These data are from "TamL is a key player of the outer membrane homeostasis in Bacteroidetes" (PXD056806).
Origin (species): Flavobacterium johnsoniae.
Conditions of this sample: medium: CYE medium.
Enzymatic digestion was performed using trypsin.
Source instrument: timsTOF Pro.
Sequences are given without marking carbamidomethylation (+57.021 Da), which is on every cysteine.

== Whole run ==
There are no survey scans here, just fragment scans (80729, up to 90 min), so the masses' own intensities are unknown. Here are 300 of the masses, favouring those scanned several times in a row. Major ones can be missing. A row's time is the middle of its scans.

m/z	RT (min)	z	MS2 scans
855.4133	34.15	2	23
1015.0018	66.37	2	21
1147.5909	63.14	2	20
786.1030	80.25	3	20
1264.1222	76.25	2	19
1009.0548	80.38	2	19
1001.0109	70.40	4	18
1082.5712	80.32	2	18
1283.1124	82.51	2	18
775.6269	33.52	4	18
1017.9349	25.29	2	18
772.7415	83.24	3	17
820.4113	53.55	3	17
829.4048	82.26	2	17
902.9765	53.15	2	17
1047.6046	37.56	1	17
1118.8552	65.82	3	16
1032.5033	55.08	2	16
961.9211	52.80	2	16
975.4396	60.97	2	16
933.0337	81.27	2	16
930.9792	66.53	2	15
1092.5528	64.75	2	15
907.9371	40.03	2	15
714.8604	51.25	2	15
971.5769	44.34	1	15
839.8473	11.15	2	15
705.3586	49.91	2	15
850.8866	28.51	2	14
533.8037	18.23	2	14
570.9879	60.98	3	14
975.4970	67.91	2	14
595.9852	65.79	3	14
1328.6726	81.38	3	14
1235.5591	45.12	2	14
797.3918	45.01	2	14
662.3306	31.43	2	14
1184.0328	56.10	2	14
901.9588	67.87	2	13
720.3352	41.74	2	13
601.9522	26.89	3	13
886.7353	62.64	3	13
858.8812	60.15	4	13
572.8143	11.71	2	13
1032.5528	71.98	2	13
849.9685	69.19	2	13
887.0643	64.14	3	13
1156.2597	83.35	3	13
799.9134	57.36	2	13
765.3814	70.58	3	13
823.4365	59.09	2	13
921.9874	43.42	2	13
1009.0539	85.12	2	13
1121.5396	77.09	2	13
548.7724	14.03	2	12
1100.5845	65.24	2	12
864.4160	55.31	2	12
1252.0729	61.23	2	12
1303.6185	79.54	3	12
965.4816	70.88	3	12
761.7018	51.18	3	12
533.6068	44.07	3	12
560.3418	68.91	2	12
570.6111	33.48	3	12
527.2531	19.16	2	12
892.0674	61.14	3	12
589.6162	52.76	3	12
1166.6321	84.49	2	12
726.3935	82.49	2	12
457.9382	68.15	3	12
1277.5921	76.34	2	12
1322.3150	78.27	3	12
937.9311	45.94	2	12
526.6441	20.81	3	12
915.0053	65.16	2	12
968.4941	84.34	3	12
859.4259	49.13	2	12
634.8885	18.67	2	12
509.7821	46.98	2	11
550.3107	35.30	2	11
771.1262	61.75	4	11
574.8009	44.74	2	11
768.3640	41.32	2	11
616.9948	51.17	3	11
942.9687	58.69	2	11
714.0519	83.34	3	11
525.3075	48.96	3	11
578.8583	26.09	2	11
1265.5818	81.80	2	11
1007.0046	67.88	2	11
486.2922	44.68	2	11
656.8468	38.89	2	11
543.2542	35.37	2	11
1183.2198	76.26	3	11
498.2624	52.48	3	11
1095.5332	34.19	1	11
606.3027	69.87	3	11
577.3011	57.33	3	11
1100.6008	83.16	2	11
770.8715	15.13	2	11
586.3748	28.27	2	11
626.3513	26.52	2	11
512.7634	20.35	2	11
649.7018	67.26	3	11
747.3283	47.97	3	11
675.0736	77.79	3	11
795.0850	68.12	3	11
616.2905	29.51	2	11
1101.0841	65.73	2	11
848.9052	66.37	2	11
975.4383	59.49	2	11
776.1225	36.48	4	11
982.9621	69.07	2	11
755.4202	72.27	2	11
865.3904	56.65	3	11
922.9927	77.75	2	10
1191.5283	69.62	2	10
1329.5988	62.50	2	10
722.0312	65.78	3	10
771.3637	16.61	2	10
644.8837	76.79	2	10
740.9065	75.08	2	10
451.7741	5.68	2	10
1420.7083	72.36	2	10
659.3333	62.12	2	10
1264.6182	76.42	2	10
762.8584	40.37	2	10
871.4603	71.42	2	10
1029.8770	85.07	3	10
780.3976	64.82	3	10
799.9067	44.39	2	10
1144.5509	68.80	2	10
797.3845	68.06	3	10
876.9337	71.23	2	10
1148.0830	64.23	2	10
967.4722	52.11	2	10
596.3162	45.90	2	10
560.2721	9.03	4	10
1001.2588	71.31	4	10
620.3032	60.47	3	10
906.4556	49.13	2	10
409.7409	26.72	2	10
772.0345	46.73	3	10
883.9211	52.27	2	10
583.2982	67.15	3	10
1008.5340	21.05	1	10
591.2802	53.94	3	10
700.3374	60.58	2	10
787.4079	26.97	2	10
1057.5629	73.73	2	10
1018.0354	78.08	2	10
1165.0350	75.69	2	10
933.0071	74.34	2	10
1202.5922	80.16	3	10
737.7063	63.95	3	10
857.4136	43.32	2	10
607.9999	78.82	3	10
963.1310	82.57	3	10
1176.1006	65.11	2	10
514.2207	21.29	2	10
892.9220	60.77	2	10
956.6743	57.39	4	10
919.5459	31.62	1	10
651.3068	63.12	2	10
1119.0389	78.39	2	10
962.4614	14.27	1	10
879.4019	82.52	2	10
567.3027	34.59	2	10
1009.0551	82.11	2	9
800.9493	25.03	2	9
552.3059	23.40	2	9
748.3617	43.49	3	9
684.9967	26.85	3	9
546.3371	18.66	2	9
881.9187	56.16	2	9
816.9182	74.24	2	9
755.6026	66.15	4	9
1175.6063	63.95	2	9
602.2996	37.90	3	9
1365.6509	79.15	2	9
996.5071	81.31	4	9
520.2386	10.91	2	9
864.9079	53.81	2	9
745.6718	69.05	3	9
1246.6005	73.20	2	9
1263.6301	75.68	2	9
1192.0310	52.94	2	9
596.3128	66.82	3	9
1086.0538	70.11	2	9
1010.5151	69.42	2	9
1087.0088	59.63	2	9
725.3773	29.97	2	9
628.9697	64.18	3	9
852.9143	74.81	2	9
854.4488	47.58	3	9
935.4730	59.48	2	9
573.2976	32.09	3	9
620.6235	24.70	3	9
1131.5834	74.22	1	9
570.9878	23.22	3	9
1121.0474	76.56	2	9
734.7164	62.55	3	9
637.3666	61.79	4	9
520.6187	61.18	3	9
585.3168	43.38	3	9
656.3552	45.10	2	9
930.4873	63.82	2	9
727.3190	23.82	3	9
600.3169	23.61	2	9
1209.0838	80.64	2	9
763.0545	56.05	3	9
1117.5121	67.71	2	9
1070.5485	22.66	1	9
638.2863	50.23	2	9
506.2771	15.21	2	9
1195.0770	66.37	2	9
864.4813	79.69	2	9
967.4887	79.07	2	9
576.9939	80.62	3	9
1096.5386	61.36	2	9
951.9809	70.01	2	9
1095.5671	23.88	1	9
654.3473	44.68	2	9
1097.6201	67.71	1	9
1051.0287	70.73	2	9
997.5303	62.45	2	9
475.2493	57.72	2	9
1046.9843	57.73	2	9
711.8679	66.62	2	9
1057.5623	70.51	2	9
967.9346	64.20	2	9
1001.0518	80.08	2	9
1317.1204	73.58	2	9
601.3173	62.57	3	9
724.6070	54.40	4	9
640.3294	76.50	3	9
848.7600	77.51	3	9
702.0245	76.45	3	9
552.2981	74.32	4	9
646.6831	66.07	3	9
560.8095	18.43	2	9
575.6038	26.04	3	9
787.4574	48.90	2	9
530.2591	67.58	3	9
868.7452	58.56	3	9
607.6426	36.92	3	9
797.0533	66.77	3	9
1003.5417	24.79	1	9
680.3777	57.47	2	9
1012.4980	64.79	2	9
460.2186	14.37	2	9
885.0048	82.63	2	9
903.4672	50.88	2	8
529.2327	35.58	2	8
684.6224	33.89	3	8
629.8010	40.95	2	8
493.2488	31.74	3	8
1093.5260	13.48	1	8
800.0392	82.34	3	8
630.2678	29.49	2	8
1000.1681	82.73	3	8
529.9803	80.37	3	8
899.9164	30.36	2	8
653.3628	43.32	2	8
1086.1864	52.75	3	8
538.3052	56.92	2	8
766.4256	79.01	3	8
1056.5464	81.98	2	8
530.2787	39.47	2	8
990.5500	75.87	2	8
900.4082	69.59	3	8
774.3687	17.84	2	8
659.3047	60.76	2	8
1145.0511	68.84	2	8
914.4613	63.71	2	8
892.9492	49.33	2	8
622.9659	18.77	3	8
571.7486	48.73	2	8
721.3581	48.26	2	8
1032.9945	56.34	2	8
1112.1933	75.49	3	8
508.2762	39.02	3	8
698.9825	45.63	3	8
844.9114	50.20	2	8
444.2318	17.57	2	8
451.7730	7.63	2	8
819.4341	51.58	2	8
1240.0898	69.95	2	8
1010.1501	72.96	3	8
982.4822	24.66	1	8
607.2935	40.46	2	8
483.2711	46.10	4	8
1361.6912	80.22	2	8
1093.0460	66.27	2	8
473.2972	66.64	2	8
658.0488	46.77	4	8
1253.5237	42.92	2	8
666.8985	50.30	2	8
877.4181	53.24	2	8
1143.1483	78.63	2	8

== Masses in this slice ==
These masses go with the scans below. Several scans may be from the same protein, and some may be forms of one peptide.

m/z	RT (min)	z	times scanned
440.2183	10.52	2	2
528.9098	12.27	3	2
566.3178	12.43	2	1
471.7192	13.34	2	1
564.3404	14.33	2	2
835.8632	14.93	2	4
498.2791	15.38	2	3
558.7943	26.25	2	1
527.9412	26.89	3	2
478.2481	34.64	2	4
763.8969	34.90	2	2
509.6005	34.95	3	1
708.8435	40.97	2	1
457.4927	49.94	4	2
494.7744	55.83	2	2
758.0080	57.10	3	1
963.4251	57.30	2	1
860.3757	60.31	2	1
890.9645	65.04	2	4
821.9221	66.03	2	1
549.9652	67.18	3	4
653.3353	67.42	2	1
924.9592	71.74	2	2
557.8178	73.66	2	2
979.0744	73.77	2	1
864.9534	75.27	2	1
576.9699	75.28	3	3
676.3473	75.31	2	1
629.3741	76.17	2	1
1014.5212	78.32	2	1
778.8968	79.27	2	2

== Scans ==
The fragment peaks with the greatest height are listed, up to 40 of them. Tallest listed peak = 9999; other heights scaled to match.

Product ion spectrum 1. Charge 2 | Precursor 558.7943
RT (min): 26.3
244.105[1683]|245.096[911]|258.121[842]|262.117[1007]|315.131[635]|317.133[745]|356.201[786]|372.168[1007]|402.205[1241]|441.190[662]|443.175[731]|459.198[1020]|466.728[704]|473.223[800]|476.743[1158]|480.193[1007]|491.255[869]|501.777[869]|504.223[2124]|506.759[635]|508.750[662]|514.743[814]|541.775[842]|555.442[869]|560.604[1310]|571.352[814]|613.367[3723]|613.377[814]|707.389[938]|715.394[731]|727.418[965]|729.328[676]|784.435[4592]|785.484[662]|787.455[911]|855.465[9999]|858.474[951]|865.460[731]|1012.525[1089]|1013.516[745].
Top candidate: NFAGNPQGLAK
Confidence: 0.99
Protein: histidine kinase (Fjoh_2501, A5FGZ2)
Annotation: 855.465 -> y9; 784.435 -> y8; 613.367 -> y6; 504.223 -> b5; 244.105 -> b2-H2O; 262.117 -> b2; 372.168 -> b4-H2O; 727.418 -> y7; 245.096 -> b2-NH3; 501.777 -> y10^2; 729.328 -> b7

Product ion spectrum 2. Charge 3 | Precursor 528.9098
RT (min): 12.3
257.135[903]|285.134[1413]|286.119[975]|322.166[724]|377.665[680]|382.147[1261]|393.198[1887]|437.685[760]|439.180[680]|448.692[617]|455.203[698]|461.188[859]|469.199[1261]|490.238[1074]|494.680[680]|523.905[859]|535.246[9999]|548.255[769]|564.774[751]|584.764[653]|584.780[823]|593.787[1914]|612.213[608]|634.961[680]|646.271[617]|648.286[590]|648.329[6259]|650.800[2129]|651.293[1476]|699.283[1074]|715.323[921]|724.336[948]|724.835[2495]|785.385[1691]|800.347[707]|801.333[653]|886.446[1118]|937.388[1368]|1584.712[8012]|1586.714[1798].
Top candidate: HFN[+0.9840]GNQTHIGTSDR
Confidence: 0.98
Protein: Carboxypeptidase-like regulatory domain-containing protein (Fjoh_0129, A5FNP6)
Annotation: 535.246 -> y5; 1584.712 -> parent; 648.329 -> y6; 650.800 -> y12^2; 393.198 -> y7^2; 785.385 -> y7; 285.134 -> b2; 937.388 -> b8; 382.147 -> b3-H2O; 469.199 -> b8^2; 886.446 -> y8; 699.283 -> b6; 286.119 -> b5^2; 724.336 -> y13^2; 715.323 -> y13-H2O^2; 257.135 -> a2; 564.774 -> y10^2; 584.764 -> y11-NH3^2; 648.286 -> b12^2

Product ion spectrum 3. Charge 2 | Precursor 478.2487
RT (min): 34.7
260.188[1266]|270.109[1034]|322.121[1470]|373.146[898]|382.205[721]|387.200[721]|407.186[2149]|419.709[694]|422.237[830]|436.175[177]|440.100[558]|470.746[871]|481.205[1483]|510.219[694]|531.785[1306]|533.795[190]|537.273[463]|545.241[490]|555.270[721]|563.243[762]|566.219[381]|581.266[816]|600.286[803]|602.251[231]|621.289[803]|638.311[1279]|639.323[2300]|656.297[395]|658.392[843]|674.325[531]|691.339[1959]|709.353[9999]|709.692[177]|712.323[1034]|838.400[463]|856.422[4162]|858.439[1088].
Top candidate: VFATDFQK
Confidence: 0.99
Protein: DUF306 domain-containing protein (Fjoh_4623, A5FB06)
Annotation: 709.353 -> y6; 856.422 -> y7; 691.339 -> y6-H2O; 638.311 -> y5; 422.237 -> y3; 621.289 -> y5-NH3; 419.709 -> y7-H2O^2; 537.273 -> y4; 838.400 -> y7-H2O

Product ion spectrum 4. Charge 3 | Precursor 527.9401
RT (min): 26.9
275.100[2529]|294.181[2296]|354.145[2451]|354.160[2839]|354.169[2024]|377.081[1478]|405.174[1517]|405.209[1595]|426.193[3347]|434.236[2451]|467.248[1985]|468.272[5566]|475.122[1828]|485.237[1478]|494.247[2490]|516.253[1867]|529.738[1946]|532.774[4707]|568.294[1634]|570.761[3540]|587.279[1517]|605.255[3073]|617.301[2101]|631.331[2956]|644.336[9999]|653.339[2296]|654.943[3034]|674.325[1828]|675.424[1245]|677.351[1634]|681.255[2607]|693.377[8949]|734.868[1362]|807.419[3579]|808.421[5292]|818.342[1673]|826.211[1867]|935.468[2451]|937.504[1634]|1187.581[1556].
Top candidate: LYQLEQNPQGHVR
Confidence: 0.99
Protein: GDSL-like Lipase/Acylhydrolase family protein (SAMN05444388_103231, A0A1M5KVJ9)
Annotation: 644.336 -> y11-H2O^2; 693.377 -> y6; 468.272 -> y4; 532.774 -> y9^2; 807.419 -> y7; 935.468 -> y8; 653.339 -> y11^2; 405.209 -> b3; 485.237 -> LEQN internal; 734.868 -> y12^2

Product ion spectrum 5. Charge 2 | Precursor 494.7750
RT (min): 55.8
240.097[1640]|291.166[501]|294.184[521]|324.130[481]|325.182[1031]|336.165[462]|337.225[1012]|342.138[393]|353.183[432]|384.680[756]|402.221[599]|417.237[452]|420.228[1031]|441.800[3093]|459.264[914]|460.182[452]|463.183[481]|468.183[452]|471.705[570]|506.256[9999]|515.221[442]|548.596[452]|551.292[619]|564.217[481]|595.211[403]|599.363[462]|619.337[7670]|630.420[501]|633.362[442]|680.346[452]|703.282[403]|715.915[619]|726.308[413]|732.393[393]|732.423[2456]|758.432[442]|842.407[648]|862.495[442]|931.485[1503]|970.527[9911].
Top candidate: unidentified

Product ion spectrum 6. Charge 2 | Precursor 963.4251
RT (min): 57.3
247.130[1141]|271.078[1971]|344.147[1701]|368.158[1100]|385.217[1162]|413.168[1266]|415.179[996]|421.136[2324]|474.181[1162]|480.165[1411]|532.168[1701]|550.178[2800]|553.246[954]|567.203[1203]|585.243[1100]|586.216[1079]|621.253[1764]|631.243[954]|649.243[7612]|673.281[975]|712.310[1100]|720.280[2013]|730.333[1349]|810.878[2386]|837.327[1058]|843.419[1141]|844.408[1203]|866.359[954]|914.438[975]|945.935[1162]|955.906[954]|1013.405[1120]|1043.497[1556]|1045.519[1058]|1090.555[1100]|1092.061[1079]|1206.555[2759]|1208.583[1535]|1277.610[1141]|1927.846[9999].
Top candidate: SSMDQ[+0.9840]VAYEALDTETHK
Confidence: 0.99
Protein: YceI-like domain-containing protein (SAMN05444388_101122, A0A1M5FVA0)
Annotation: 649.243 -> b6; 550.178 -> b5; 1206.555 -> y10; 810.878 -> y14^2; 421.136 -> b4; 720.280 -> b7; 621.253 -> a6; 532.168 -> b5-H2O; 1043.497 -> y9; 730.333 -> y6; 385.217 -> y3; 843.419 -> y7; 1277.610 -> y11; 712.310 -> y6-H2O; 415.179 -> DQ[+0.9840]VA internal; 914.438 -> y8; 631.243 -> b6-H2O

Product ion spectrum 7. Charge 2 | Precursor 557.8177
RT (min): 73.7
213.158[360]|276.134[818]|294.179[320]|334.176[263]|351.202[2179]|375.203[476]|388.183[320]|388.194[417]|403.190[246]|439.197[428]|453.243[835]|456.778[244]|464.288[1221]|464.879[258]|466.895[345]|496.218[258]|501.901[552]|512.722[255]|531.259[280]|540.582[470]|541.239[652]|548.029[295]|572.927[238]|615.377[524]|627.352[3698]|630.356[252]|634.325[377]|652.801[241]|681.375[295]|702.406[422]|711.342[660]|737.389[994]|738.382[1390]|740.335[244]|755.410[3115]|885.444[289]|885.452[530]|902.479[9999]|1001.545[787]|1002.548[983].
Top candidate: IVFQYLGFK
Confidence: 0.99
Protein: Carboxypeptidase-like regulatory domain-containing protein (Fjoh_0129, A5FNP6)
Annotation: 902.479 -> y7; 627.352 -> y5; 755.410 -> y6; 351.202 -> y3; 738.382 -> y6-NH3; 464.288 -> y4; 1002.548 -> y8 13C; 276.134 -> FQ internal; 1001.545 -> y8; 885.452 -> y7-NH3; 375.203 -> VFQ internal; 439.197 -> FQY internal; 634.325 -> b5-NH3; 213.158 -> b2; 294.179 -> y2; 334.176 -> y3-NH3

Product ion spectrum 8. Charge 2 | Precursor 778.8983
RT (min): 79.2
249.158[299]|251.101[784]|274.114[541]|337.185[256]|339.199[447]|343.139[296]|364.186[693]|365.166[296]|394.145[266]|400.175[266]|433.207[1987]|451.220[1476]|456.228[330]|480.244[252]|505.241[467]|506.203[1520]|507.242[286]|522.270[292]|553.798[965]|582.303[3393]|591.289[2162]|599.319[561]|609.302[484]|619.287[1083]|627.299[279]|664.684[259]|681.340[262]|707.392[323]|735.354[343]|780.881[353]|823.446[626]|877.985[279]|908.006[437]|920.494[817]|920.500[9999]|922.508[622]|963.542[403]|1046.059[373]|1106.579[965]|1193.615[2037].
Top candidate: SYLSWPQLPYFR
Confidence: 0.99
Protein: Signal peptidase I (Fjoh_0206, A5FNI1)
Annotation: 920.500 -> y7; 582.303 -> y4; 1193.615 -> y9; 433.207 -> b4-H2O; 451.220 -> b4; 619.287 -> b5-H2O; 553.798 -> y8^2; 1106.579 -> y8; 251.101 -> b2; 364.186 -> b3; 823.446 -> y6; 599.319 -> PQLPY internal

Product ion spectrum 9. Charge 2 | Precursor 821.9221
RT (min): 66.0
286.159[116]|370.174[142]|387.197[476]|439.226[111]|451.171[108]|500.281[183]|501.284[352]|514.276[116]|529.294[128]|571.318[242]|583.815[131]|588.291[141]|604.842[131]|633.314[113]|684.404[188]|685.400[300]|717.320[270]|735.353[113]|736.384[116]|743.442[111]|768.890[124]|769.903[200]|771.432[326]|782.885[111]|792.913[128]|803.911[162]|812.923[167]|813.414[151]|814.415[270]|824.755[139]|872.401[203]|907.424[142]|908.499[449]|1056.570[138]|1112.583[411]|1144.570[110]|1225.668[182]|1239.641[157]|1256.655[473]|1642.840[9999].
Top candidate: ATMNLGFHSLAIPDR
Confidence: 0.99
Protein: Carboxypeptidase-like regulatory domain-containing protein (Fjoh_0129, A5FNP6)
Annotation: 1642.840 -> parent; 387.197 -> y3; 1256.655 -> b12; 908.499 -> y8; 1112.583 -> y10; 771.432 -> y7; 571.318 -> y5; 872.401 -> b8; 684.404 -> y6; 500.281 -> y4; 1225.668 -> y11; 812.923 -> parent-H2O^2; 1239.641 -> b12-NH3; 813.414 -> parent-NH3^2; 370.174 -> y3-NH3; 588.291 -> b6; 735.353 -> b7

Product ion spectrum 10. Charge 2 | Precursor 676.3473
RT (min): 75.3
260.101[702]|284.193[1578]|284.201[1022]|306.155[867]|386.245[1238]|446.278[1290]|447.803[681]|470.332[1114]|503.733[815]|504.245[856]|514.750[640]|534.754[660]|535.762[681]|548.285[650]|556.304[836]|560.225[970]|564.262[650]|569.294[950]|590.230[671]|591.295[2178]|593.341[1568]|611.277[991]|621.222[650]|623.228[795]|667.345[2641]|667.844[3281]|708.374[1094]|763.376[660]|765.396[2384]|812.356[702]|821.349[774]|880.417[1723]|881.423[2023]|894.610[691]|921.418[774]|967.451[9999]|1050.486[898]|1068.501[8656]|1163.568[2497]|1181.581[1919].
Top candidate: GLLTSDGDFWLK
Confidence: 0.99
Protein: Cytochrome P450 (Fjoh_1643, A5FJE6)
Annotation: 967.451 -> y8; 1068.501 -> y9; 667.844 -> parent-NH3^2; 667.345 -> parent-H2O^2; 1163.568 -> y10-H2O; 765.396 -> y6; 591.295 -> y10^2; 1181.581 -> y10; 880.417 -> y7; 284.193 -> b3; 593.341 -> y4; 446.278 -> y3; 708.374 -> y5; 569.294 -> b6-H2O; 1050.486 -> y9-H2O; 534.754 -> y9^2

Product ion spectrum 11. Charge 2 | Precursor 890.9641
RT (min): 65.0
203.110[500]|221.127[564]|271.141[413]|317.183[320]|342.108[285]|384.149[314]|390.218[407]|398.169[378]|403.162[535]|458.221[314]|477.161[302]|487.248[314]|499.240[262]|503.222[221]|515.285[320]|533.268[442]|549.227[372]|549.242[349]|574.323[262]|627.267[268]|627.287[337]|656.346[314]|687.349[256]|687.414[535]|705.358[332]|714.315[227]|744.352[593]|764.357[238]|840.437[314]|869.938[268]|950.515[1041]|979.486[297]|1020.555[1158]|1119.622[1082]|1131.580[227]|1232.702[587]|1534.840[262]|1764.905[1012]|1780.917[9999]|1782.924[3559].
Top candidate: TFGNEIVAFDLNANKK
Confidence: 0.90
Protein: Carboxypeptidase-like regulatory domain-containing protein (Fjoh_0129, A5FNP6)
Annotation: 1780.917 -> parent; 1020.555 -> y9; 1119.622 -> y10; 744.352 -> b7-NH3; 1232.702 -> y11; 221.127 -> a2; 403.162 -> b4-NH3; 687.414 -> y6; 549.227 -> b5; 840.437 -> y15^2; 979.486 -> b9; 574.323 -> y5

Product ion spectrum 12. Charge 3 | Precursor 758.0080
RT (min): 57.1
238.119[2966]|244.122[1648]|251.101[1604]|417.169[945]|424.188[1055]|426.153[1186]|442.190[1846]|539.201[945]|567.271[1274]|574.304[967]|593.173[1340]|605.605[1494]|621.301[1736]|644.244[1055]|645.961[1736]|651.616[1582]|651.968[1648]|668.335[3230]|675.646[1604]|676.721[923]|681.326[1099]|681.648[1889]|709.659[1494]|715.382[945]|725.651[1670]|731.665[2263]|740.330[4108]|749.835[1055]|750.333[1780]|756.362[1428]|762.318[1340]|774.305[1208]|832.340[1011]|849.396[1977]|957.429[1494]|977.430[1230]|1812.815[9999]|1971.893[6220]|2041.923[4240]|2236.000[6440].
Top candidate: ETAGTDSTSSTEEDLKYYFK
Confidence: 0.90
Protein: DUF306 domain-containing protein (Fjoh_4623, A5FB06)
Annotation: 1812.815 -> y15; 2041.923 -> y18; 668.335 -> y10^2; 849.396 -> y14^2; 442.190 -> b5-H2O; 957.429 -> y16^2; 977.430 -> y17-NH3^2; 644.244 -> b7-H2O; 832.340 -> b9-H2O

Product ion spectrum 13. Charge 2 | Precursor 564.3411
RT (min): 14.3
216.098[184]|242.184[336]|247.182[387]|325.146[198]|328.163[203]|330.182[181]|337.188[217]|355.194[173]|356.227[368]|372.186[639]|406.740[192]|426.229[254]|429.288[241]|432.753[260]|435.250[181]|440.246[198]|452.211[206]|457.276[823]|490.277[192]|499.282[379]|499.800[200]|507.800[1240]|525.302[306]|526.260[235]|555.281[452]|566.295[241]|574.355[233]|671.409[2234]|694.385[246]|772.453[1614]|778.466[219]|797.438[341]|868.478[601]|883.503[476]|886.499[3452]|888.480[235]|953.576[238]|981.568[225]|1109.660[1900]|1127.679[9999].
Top candidate: LKNTPGVTAVK
Confidence: 0.99
Protein: Signal peptidase I (Fjoh_0206, A5FNI1)
Annotation: 1127.679 -> parent; 886.499 -> y9; 671.409 -> y7; 772.453 -> y8; 507.800 -> y10^2; 457.276 -> b4; 868.478 -> y9-H2O; 499.282 -> y10-NH3^2; 356.227 -> b3; 242.184 -> b2; 525.302 -> PGVTAV internal; 432.753 -> b9-H2O^2; 953.576 -> a10; 574.355 -> y6; 981.568 -> b10; 440.246 -> b4-NH3; 355.194 -> TPGV internal

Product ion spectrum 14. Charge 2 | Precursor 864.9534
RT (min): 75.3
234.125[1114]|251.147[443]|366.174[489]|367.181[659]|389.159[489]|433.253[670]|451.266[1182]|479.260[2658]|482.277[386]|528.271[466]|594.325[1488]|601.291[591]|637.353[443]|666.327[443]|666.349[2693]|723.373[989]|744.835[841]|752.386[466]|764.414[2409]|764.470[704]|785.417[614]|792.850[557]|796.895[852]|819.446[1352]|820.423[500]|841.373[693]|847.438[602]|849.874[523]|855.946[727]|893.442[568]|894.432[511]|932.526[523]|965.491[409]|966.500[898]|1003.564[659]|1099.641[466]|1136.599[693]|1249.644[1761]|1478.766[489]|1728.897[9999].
Top candidate: LHDIWVLEELNGYK
Confidence: 0.90
Protein: DUF306 domain-containing protein (Fjoh_4623, A5FB06)
Annotation: 1728.897 -> parent; 479.260 -> b4; 764.414 -> b6; 594.325 -> y5; 451.266 -> a4; 723.373 -> y6; 855.946 -> parent-H2O^2; 366.174 -> b3; 1478.766 -> y12; 251.147 -> b2; 965.491 -> y8

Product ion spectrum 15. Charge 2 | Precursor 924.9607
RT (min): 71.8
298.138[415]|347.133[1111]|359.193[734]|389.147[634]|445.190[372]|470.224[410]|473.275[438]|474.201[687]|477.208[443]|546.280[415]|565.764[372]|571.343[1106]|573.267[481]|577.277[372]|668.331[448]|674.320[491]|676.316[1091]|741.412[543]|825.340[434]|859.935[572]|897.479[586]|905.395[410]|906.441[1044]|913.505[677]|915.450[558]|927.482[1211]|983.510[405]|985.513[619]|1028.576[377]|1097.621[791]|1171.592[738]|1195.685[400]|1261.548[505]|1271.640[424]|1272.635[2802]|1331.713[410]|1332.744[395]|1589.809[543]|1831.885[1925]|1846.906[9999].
Top candidate: MQEESFALNEVVIDPK
Confidence: 0.90
Protein: Carboxypeptidase-like regulatory domain-containing protein (Fjoh_0129, A5FNP6)
Annotation: 571.343 -> y5; 1097.621 -> y10; 359.193 -> y3; 913.505 -> y8; 389.147 -> b3; 1589.809 -> y14; 1261.548 -> b11-NH3; 1331.713 -> y12

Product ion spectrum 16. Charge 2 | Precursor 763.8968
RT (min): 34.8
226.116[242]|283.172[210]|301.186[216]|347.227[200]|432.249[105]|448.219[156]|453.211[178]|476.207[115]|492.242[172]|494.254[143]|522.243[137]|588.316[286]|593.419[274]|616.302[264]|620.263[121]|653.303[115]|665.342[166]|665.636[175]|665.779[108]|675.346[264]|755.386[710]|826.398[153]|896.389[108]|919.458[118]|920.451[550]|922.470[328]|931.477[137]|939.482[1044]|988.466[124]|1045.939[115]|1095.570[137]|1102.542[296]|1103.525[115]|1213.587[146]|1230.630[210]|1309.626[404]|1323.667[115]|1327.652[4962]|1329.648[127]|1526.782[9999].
Top candidate: AKPQYSYSVALDGK
Confidence: 0.90
Protein: Signal peptidase I (Fjoh_0206, A5FNI1)
Annotation: 1526.782 -> parent; 1327.652 -> y12; 939.482 -> y9; 755.386 -> parent-NH3^2; 1309.626 -> y12-H2O; 922.470 -> y9-NH3; 1102.542 -> y10; 588.316 -> b5; 675.346 -> b6; 1213.587 -> y11-NH3; 1323.667 -> b12; 432.249 -> y4

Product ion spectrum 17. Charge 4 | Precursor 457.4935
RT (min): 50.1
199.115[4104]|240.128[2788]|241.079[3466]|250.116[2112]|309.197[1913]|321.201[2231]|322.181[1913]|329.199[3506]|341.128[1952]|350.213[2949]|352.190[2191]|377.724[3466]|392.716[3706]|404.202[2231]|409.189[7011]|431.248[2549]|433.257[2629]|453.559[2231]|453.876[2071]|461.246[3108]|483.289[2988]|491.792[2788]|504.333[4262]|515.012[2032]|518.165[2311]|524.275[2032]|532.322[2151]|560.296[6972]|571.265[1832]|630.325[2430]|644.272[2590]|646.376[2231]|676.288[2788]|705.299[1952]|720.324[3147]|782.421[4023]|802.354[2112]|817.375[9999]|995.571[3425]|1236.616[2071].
Top candidate: ELVHLAHPLPCTFHR
Confidence: 0.60
Also possible: none of these [0.40]
Protein: PF03932 family protein CutC (cutC, A0A1M7DJU1), if the peptide is right
Annotation: 817.375 -> y6; 409.189 -> y6^2; 560.296 -> y4; 782.421 -> b7-H2O; 720.324 -> y5; 461.246 -> b4-H2O

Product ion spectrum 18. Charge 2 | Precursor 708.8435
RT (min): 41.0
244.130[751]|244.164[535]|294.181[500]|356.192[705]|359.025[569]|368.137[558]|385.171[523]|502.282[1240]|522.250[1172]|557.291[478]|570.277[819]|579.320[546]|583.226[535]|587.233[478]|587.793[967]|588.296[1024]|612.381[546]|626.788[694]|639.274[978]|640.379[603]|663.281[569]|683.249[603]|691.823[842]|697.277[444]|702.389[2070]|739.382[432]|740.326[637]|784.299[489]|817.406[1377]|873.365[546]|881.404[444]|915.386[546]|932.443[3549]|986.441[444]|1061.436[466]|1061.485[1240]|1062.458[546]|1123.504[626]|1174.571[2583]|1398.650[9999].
Top candidate: QNLEDDSLAHFK
Confidence: 0.99
Protein: Cytochrome P450 (Fjoh_1643, A5FJE6)
Annotation: 932.443 -> y8; 1174.571 -> y10; 702.389 -> y6; 817.406 -> y7; 502.282 -> y4; 1061.485 -> y9; 522.250 -> y9-H2O^2; 588.296 -> y10^2 13C; 587.793 -> y10^2; 356.192 -> b3; 626.788 -> b11-H2O^2; 1123.504 -> b10; 583.226 -> b5-NH3; 294.181 -> y2; 784.299 -> b7-H2O; 697.277 -> b6-H2O; 986.441 -> b9

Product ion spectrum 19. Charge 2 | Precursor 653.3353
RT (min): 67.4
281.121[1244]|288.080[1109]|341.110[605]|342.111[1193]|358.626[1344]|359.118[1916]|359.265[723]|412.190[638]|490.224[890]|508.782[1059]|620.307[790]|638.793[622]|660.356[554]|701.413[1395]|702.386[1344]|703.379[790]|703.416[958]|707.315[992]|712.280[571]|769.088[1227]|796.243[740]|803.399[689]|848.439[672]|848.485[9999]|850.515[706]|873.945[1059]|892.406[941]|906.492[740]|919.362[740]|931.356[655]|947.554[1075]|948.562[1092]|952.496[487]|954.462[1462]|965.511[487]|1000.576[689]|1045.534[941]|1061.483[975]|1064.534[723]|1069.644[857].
Top candidate: DDGAVFVNEIVK
Confidence: 0.85
Also possible: none of these [0.15]
Protein: Aldehyde dehydrogenase (Fjoh_4244, A5FC19)
Annotation: 848.485 -> y7; 359.118 -> b4; 701.413 -> y6; 288.080 -> b3; 948.562 -> y8 13C; 947.554 -> y8; 490.224 -> FVNE internal; 359.265 -> y3; 1000.576 -> y9-H2O; 341.110 -> b4-H2O

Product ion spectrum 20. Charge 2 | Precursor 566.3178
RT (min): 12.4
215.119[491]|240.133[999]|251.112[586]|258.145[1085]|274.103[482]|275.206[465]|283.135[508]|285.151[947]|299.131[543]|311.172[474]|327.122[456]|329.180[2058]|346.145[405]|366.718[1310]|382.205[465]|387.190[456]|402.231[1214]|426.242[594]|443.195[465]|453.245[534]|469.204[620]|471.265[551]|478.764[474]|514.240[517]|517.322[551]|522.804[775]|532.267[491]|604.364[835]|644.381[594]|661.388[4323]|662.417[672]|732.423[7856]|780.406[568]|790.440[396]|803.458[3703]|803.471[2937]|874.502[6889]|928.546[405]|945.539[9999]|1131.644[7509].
Top candidate: SVAAAAGSEIKK
Confidence: 0.90
Protein: Aldehyde dehydrogenase (Fjoh_4244, A5FC19)
Annotation: 945.539 -> y10; 732.423 -> y7; 874.502 -> y9; 661.388 -> y6; 803.458 -> y8; 329.180 -> b4; 366.718 -> y7^2; 402.231 -> y8^2; 258.145 -> b3; 240.133 -> b3-H2O; 604.364 -> y5; 522.804 -> y11^2; 471.265 -> b6; 453.245 -> b6-H2O; 274.103 -> GSE internal; 311.172 -> b4-H2O; 275.206 -> y2; 382.205 -> b5-H2O

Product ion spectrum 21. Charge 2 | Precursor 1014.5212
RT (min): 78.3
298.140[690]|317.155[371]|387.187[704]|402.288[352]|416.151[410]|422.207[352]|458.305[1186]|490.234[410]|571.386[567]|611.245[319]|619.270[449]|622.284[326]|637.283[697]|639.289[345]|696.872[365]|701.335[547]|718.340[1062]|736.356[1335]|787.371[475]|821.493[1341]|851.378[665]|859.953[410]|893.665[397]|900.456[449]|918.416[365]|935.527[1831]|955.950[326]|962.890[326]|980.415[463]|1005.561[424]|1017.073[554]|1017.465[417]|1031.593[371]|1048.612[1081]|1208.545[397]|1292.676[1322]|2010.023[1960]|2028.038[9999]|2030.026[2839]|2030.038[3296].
Top candidate: IDSYGTVDELNSYIGLIR
Confidence: 0.99
Protein: Corrinoid adenosyltransferase (BKM63_01070, A0A1J7CW48)
Annotation: 935.527 -> y8; 821.493 -> y7; 736.356 -> b7; 1292.676 -> y11; 458.305 -> y4; 1048.612 -> y9; 718.340 -> b7-H2O; 637.283 -> b6; 298.140 -> b3-H2O; 851.378 -> b8; 571.386 -> y5; 980.415 -> b9; 619.270 -> b6-H2O; 900.456 -> y16^2; 1031.593 -> y9-NH3

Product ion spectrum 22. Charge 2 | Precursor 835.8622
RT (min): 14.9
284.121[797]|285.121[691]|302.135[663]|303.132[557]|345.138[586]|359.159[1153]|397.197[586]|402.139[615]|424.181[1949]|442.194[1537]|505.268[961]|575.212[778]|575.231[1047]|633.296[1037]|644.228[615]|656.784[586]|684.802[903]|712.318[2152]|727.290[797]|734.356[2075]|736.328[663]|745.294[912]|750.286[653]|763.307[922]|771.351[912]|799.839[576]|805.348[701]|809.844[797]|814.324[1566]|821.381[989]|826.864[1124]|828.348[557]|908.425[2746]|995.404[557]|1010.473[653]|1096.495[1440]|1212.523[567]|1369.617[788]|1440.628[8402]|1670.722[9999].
Top candidate: ETAGTDSTSSTEEDLK
Confidence: 0.99
Protein: DUF306 domain-containing protein (Fjoh_4623, A5FB06)
Annotation: 1670.722 -> parent; 1440.628 -> y14; 908.425 -> y8; 712.318 -> y14-NH3^2; 734.356 -> y6; 442.194 -> b5-H2O; 1096.495 -> y10; 359.159 -> b4; 826.864 -> parent-H2O^2; 575.231 -> b6; 821.381 -> y7; 763.307 -> b8; 745.294 -> b8-H2O; 771.351 -> y15^2; 284.121 -> b3-H2O; 1369.617 -> y13; 302.135 -> b3; 345.138 -> AGTD internal; 656.784 -> y12^2

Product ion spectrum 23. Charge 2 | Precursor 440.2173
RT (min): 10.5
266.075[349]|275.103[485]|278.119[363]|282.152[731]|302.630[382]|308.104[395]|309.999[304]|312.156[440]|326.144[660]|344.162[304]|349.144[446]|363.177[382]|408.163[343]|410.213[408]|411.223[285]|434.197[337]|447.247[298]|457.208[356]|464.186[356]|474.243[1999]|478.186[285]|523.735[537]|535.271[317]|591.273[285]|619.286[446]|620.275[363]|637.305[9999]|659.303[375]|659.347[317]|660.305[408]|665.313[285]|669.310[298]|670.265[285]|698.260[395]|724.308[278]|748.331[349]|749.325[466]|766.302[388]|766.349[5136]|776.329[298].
Top candidate: LEYNANR
Confidence: 0.99
Protein: Signal peptidase I (Fjoh_0206, A5FNI1)
Annotation: 637.305 -> y5; 766.349 -> y6; 474.243 -> y4; 749.325 -> y6-NH3; 620.275 -> y5-NH3; 457.208 -> y4-NH3; 748.331 -> y6-H2O; 591.273 -> b5

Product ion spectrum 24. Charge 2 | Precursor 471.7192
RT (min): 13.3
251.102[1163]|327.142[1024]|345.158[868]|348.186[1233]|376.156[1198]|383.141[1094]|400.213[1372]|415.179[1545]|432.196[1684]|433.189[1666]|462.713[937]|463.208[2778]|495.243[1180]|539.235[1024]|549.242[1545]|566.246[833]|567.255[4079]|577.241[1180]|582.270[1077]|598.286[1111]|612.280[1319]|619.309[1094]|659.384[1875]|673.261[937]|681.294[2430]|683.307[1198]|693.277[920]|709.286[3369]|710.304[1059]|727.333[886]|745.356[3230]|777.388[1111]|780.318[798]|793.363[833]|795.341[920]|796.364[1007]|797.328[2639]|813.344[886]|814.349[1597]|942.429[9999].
Top candidate: QS[-18.0106]FSYNSK
Confidence: 0.90
Protein: Carboxypeptidase-like regulatory domain-containing protein (Fjoh_0129, A5FNP6)
Annotation: 709.286 -> b6; 745.356 -> y6; 463.208 -> parent-NH3^2; 432.196 -> b4; 348.186 -> y3; 577.241 -> b5-H2O; 598.286 -> y5; 327.142 -> b3-H2O; 796.364 -> y7-H2O; 462.713 -> parent-H2O^2; 727.333 -> y6-H2O; 345.158 -> b3

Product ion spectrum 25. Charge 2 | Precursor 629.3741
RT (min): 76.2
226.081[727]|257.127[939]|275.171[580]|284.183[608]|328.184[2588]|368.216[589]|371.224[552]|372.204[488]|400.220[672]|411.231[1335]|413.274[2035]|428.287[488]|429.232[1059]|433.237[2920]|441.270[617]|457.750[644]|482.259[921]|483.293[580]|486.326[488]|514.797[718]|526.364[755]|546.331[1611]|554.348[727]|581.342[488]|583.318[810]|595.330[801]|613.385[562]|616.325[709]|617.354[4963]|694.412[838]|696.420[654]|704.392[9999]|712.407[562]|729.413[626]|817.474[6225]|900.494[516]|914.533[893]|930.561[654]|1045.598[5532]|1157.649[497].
Top candidate: LVDLLSAIASQK
Confidence: 0.99
Protein: Predicted oxidoreductase (SAMN05444388_103150, A0A1M5KNL2)
Annotation: 704.392 -> y7; 817.474 -> y8; 1045.598 -> y10; 617.354 -> y6; 433.237 -> y4; 328.184 -> b3; 413.274 -> a4; 546.331 -> y5; 429.232 -> DLLS internal; 694.412 -> b7-H2O; 554.348 -> b5; 400.220 -> IASQ internal; 930.561 -> y9; 441.270 -> b4; 275.171 -> y2

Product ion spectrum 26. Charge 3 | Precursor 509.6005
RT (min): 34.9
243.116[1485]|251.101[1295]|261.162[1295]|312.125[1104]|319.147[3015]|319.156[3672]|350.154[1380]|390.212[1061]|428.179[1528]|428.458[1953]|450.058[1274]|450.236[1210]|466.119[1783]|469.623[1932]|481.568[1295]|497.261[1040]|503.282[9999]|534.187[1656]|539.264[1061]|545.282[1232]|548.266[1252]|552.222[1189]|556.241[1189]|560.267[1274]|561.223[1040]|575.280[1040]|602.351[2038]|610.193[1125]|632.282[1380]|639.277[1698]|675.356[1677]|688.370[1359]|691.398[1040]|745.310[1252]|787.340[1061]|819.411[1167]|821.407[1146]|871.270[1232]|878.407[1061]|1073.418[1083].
Top candidate: AKPQYSYSVALDGK
Confidence: 0.90
Protein: Signal peptidase I (Fjoh_0206, A5FNI1)
Annotation: 503.282 -> y5; 319.156 -> y3; 602.351 -> y6; 639.277 -> PQYSY internal; 675.356 -> b6; 548.266 -> b10^2; 539.264 -> b10-H2O^2

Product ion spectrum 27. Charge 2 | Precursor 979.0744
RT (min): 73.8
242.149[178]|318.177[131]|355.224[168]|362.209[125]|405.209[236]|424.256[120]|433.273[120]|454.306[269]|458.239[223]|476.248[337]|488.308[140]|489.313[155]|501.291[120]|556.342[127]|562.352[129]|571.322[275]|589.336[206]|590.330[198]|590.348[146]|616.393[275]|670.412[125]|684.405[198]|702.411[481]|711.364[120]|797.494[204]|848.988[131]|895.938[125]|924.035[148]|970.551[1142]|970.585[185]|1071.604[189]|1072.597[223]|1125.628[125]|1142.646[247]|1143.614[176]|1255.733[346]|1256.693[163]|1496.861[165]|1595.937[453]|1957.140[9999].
Top candidate: LFTVGAILATPQEKEVLK
Confidence: 0.99
Protein: Corrinoid adenosyltransferase (BKM63_01070, A0A1J7CW48)
Annotation: 1957.140 -> parent; 970.551 -> y8; 702.411 -> b7; 1595.937 -> y15; 1255.733 -> y11; 571.322 -> b6-H2O; 616.393 -> y5; 1142.646 -> y10; 589.336 -> b6; 797.494 -> b8-H2O; 684.405 -> b7-H2O; 1071.604 -> y9; 242.149 -> GAI internal; 1496.861 -> y14; 488.308 -> y4; 848.988 -> y16^2; 362.209 -> b3; 1125.628 -> y10-NH3; 711.364 -> PQEKEV internal

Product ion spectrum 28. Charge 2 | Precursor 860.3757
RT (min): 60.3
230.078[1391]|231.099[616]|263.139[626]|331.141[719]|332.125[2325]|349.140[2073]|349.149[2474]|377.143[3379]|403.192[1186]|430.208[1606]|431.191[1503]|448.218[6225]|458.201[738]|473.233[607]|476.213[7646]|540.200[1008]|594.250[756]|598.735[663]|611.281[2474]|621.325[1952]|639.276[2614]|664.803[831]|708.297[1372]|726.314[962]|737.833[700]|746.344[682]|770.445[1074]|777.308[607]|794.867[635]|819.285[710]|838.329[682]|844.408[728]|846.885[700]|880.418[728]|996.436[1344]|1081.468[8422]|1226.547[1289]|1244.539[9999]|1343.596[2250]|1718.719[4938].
Top candidate: GGDFVYSDEELTEMK
Confidence: 0.90
Protein: PF03932 family protein CutC (cutC, A0A1M7DJU1)
Annotation: 1244.539 -> y10; 1081.468 -> y9; 476.213 -> b5; 448.218 -> a5; 377.143 -> b4; 639.276 -> b6; 349.149 -> a4; 611.281 -> a6; 1343.596 -> y11; 621.325 -> y5; 230.078 -> b3; 708.297 -> b7-H2O; 726.314 -> b7; 458.201 -> b5-H2O; 263.139 -> VY internal; 231.099 -> TE internal

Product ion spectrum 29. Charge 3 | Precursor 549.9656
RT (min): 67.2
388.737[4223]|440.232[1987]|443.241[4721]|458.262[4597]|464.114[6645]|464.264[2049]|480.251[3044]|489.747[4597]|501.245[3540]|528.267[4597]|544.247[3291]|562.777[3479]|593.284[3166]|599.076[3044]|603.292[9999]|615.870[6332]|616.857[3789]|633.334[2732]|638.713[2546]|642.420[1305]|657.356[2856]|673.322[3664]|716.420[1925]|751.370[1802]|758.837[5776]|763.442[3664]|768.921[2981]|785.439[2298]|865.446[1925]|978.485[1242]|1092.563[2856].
Top candidate: LKTDVIDLFYQHR
Confidence: 0.90
Protein: Predicted oxidoreductase (SAMN05444388_103150, A0A1M5KNL2)
Annotation: 603.292 -> y4; 458.262 -> b4; 489.747 -> y7^2; 785.439 -> b7; 440.232 -> y3; 978.485 -> y7

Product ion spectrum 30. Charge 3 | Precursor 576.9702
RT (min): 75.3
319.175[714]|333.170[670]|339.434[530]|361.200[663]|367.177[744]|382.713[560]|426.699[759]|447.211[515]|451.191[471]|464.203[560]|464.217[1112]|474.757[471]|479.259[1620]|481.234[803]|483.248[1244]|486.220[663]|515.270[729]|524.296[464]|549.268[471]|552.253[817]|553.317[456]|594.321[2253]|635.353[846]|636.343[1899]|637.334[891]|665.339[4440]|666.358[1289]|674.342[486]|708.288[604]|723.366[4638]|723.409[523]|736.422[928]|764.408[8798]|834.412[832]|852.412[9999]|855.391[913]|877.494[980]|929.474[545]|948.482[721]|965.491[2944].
The same neutral mass as scan 14, in a different charge state and at about the same time. Recurring here: that scan's b4, b6, y5, y6 and y8.
Top candidate: LHDIWVLEELNGYK
Confidence: 0.99
Protein: DUF306 domain-containing protein (Fjoh_4623, A5FB06)
Annotation: 852.412 -> y7; 764.408 -> b6; 723.366 -> y6; 665.339 -> b5; 965.491 -> y8; 594.321 -> y5; 479.259 -> b4; 483.248 -> y8^2; 464.217 -> y4-NH3; 877.494 -> b7; 552.253 -> HDIW internal; 481.234 -> y4; 333.170 -> b5^2; 486.220 -> EELN internal; 382.713 -> b6^2

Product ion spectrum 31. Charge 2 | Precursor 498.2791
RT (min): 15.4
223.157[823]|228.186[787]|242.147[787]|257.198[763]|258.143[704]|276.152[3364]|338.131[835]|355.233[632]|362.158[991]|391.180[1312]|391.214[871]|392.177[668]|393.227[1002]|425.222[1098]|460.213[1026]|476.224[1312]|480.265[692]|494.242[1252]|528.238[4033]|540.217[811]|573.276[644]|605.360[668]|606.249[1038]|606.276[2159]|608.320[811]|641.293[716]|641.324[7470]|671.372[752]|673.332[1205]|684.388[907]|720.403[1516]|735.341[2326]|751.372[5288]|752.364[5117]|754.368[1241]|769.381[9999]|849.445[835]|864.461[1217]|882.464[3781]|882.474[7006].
Top candidate: IIQLHDEK
Confidence: 0.99
Protein: HTH cro/C1-type domain-containing protein (Fjoh_4999, A5F9X1)
Annotation: 769.381 -> y6; 641.324 -> y5; 751.372 -> y6-H2O; 752.364 -> y6-NH3; 528.238 -> y4; 882.464 -> y7; 276.152 -> y2; 720.403 -> b6; 391.180 -> y3; 864.461 -> y7-H2O; 425.222 -> b7^2; 849.445 -> b7; 242.147 -> IQ internal; 258.143 -> y2-H2O; 355.233 -> b3

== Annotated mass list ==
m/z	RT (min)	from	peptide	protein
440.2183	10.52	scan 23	LEYNANR	Signal peptidase I (A5FNI1)
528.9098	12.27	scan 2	HFN[+0.9840]GNQTHIGTSDR	Carboxypeptidase-like regulatory domain-containing protein (A5FNP6)
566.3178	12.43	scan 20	SVAAAAGSEIKK	Aldehyde dehydrogenase (A5FC19)
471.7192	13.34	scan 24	QS[-18.0106]FSYNSK	Carboxypeptidase-like regulatory domain-containing protein (A5FNP6)
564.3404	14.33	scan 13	LKNTPGVTAVK	Signal peptidase I (A5FNI1)
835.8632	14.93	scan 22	ETAGTDSTSSTEEDLK	DUF306 domain-containing protein (A5FB06)
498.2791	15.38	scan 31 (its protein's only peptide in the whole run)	IIQLHDEK	HTH cro/C1-type domain-containing protein (A5F9X1) (rests on one peptide)
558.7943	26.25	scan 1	NFAGNPQGLAK	histidine kinase (A5FGZ2)
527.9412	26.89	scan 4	LYQLEQNPQGHVR	GDSL-like Lipase/Acylhydrolase family protein (A0A1M5KVJ9)
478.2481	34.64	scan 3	VFATDFQK	DUF306 domain-containing protein (A5FB06)
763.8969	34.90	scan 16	AKPQYSYSVALDGK	Signal peptidase I (A5FNI1)
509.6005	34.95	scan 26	AKPQYSYSVALDGK	Signal peptidase I (A5FNI1)
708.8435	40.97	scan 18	QNLEDDSLAHFK	Cytochrome P450 (A5FJE6)
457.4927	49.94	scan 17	ELVHLAHPLPCTFHR (uncertain)	cutC, if the peptide is right
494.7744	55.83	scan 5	unknown	-
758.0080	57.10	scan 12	ETAGTDSTSSTEEDLKYYFK	DUF306 domain-containing protein (A5FB06)
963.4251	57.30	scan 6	SSMDQ[+0.9840]VAYEALDTETHK	YceI-like domain-containing protein (A0A1M5FVA0)
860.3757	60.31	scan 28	GGDFVYSDEELTEMK	cutC
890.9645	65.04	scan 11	TFGNEIVAFDLNANKK	Carboxypeptidase-like regulatory domain-containing protein (A5FNP6)
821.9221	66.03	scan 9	ATMNLGFHSLAIPDR	Carboxypeptidase-like regulatory domain-containing protein (A5FNP6)
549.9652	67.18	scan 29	LKTDVIDLFYQHR	Predicted oxidoreductase (A0A1M5KNL2)
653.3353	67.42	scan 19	DDGAVFVNEIVK	Aldehyde dehydrogenase (A5FC19)
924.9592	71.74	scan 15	MQEESFALNEVVIDPK	Carboxypeptidase-like regulatory domain-containing protein (A5FNP6)
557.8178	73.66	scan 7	IVFQYLGFK	Carboxypeptidase-like regulatory domain-containing protein (A5FNP6)
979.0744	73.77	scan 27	LFTVGAILATPQEKEVLK	Corrinoid adenosyltransferase (A0A1J7CW48)
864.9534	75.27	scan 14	LHDIWVLEELNGYK	DUF306 domain-containing protein (A5FB06)
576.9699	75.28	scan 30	LHDIWVLEELNGYK	DUF306 domain-containing protein (A5FB06)
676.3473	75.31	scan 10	GLLTSDGDFWLK	Cytochrome P450 (A5FJE6)
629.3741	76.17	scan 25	LVDLLSAIASQK	Predicted oxidoreductase (A0A1M5KNL2)
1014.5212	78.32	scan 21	IDSYGTVDELNSYIGLIR	Corrinoid adenosyltransferase (A0A1J7CW48)
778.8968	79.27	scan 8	SYLSWPQLPYFR	Signal peptidase I (A5FNI1)

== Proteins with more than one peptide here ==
- Scans 2, 7, 9, 11, 15 and 24: 6 peptides of Carboxypeptidase-like regulatory domain-containing protein (Fjoh_0129, A5FNP6). These scans cover residues 66-74, 93-108, 311-318, 361-376, 709-722 and 766-780 of its 829 residues.
- Scans 3, 12, 14, 22 and 30: 4 peptides of DUF306 domain-containing protein (Fjoh_4623, A5FB06). These scans cover residues 24-43 and 148-169 of its 257 residues.
- Scans 8, 13, 16, 23 and 26: 4 peptides of Signal peptidase I (Fjoh_0206, A5FNI1). These scans cover residues 108-114, 196-207, 283-296 and 337-347 of its 517 residues.
- Scans 10 and 18: 2 peptides of Cytochrome P450 (Fjoh_1643, A5FJE6). These scans cover residues 91-102 and 333-344 of its 448 residues.
- Scans 19 and 20: 2 peptides of Aldehyde dehydrogenase (Fjoh_4244, A5FC19). These scans cover residues 212-223 and 403-414 of its 452 residues.
- Scans 21 and 27: 2 peptides of Corrinoid adenosyltransferase (BKM63_01070, A0A1J7CW48). These scans cover residues 28-45 and 64-81 of its 189 residues.
- Scans 25 and 29: 2 peptides of Predicted oxidoreductase (SAMN05444388_103150, A0A1M5KNL2). These scans cover residues 111-123 and 241-252 of its 326 residues.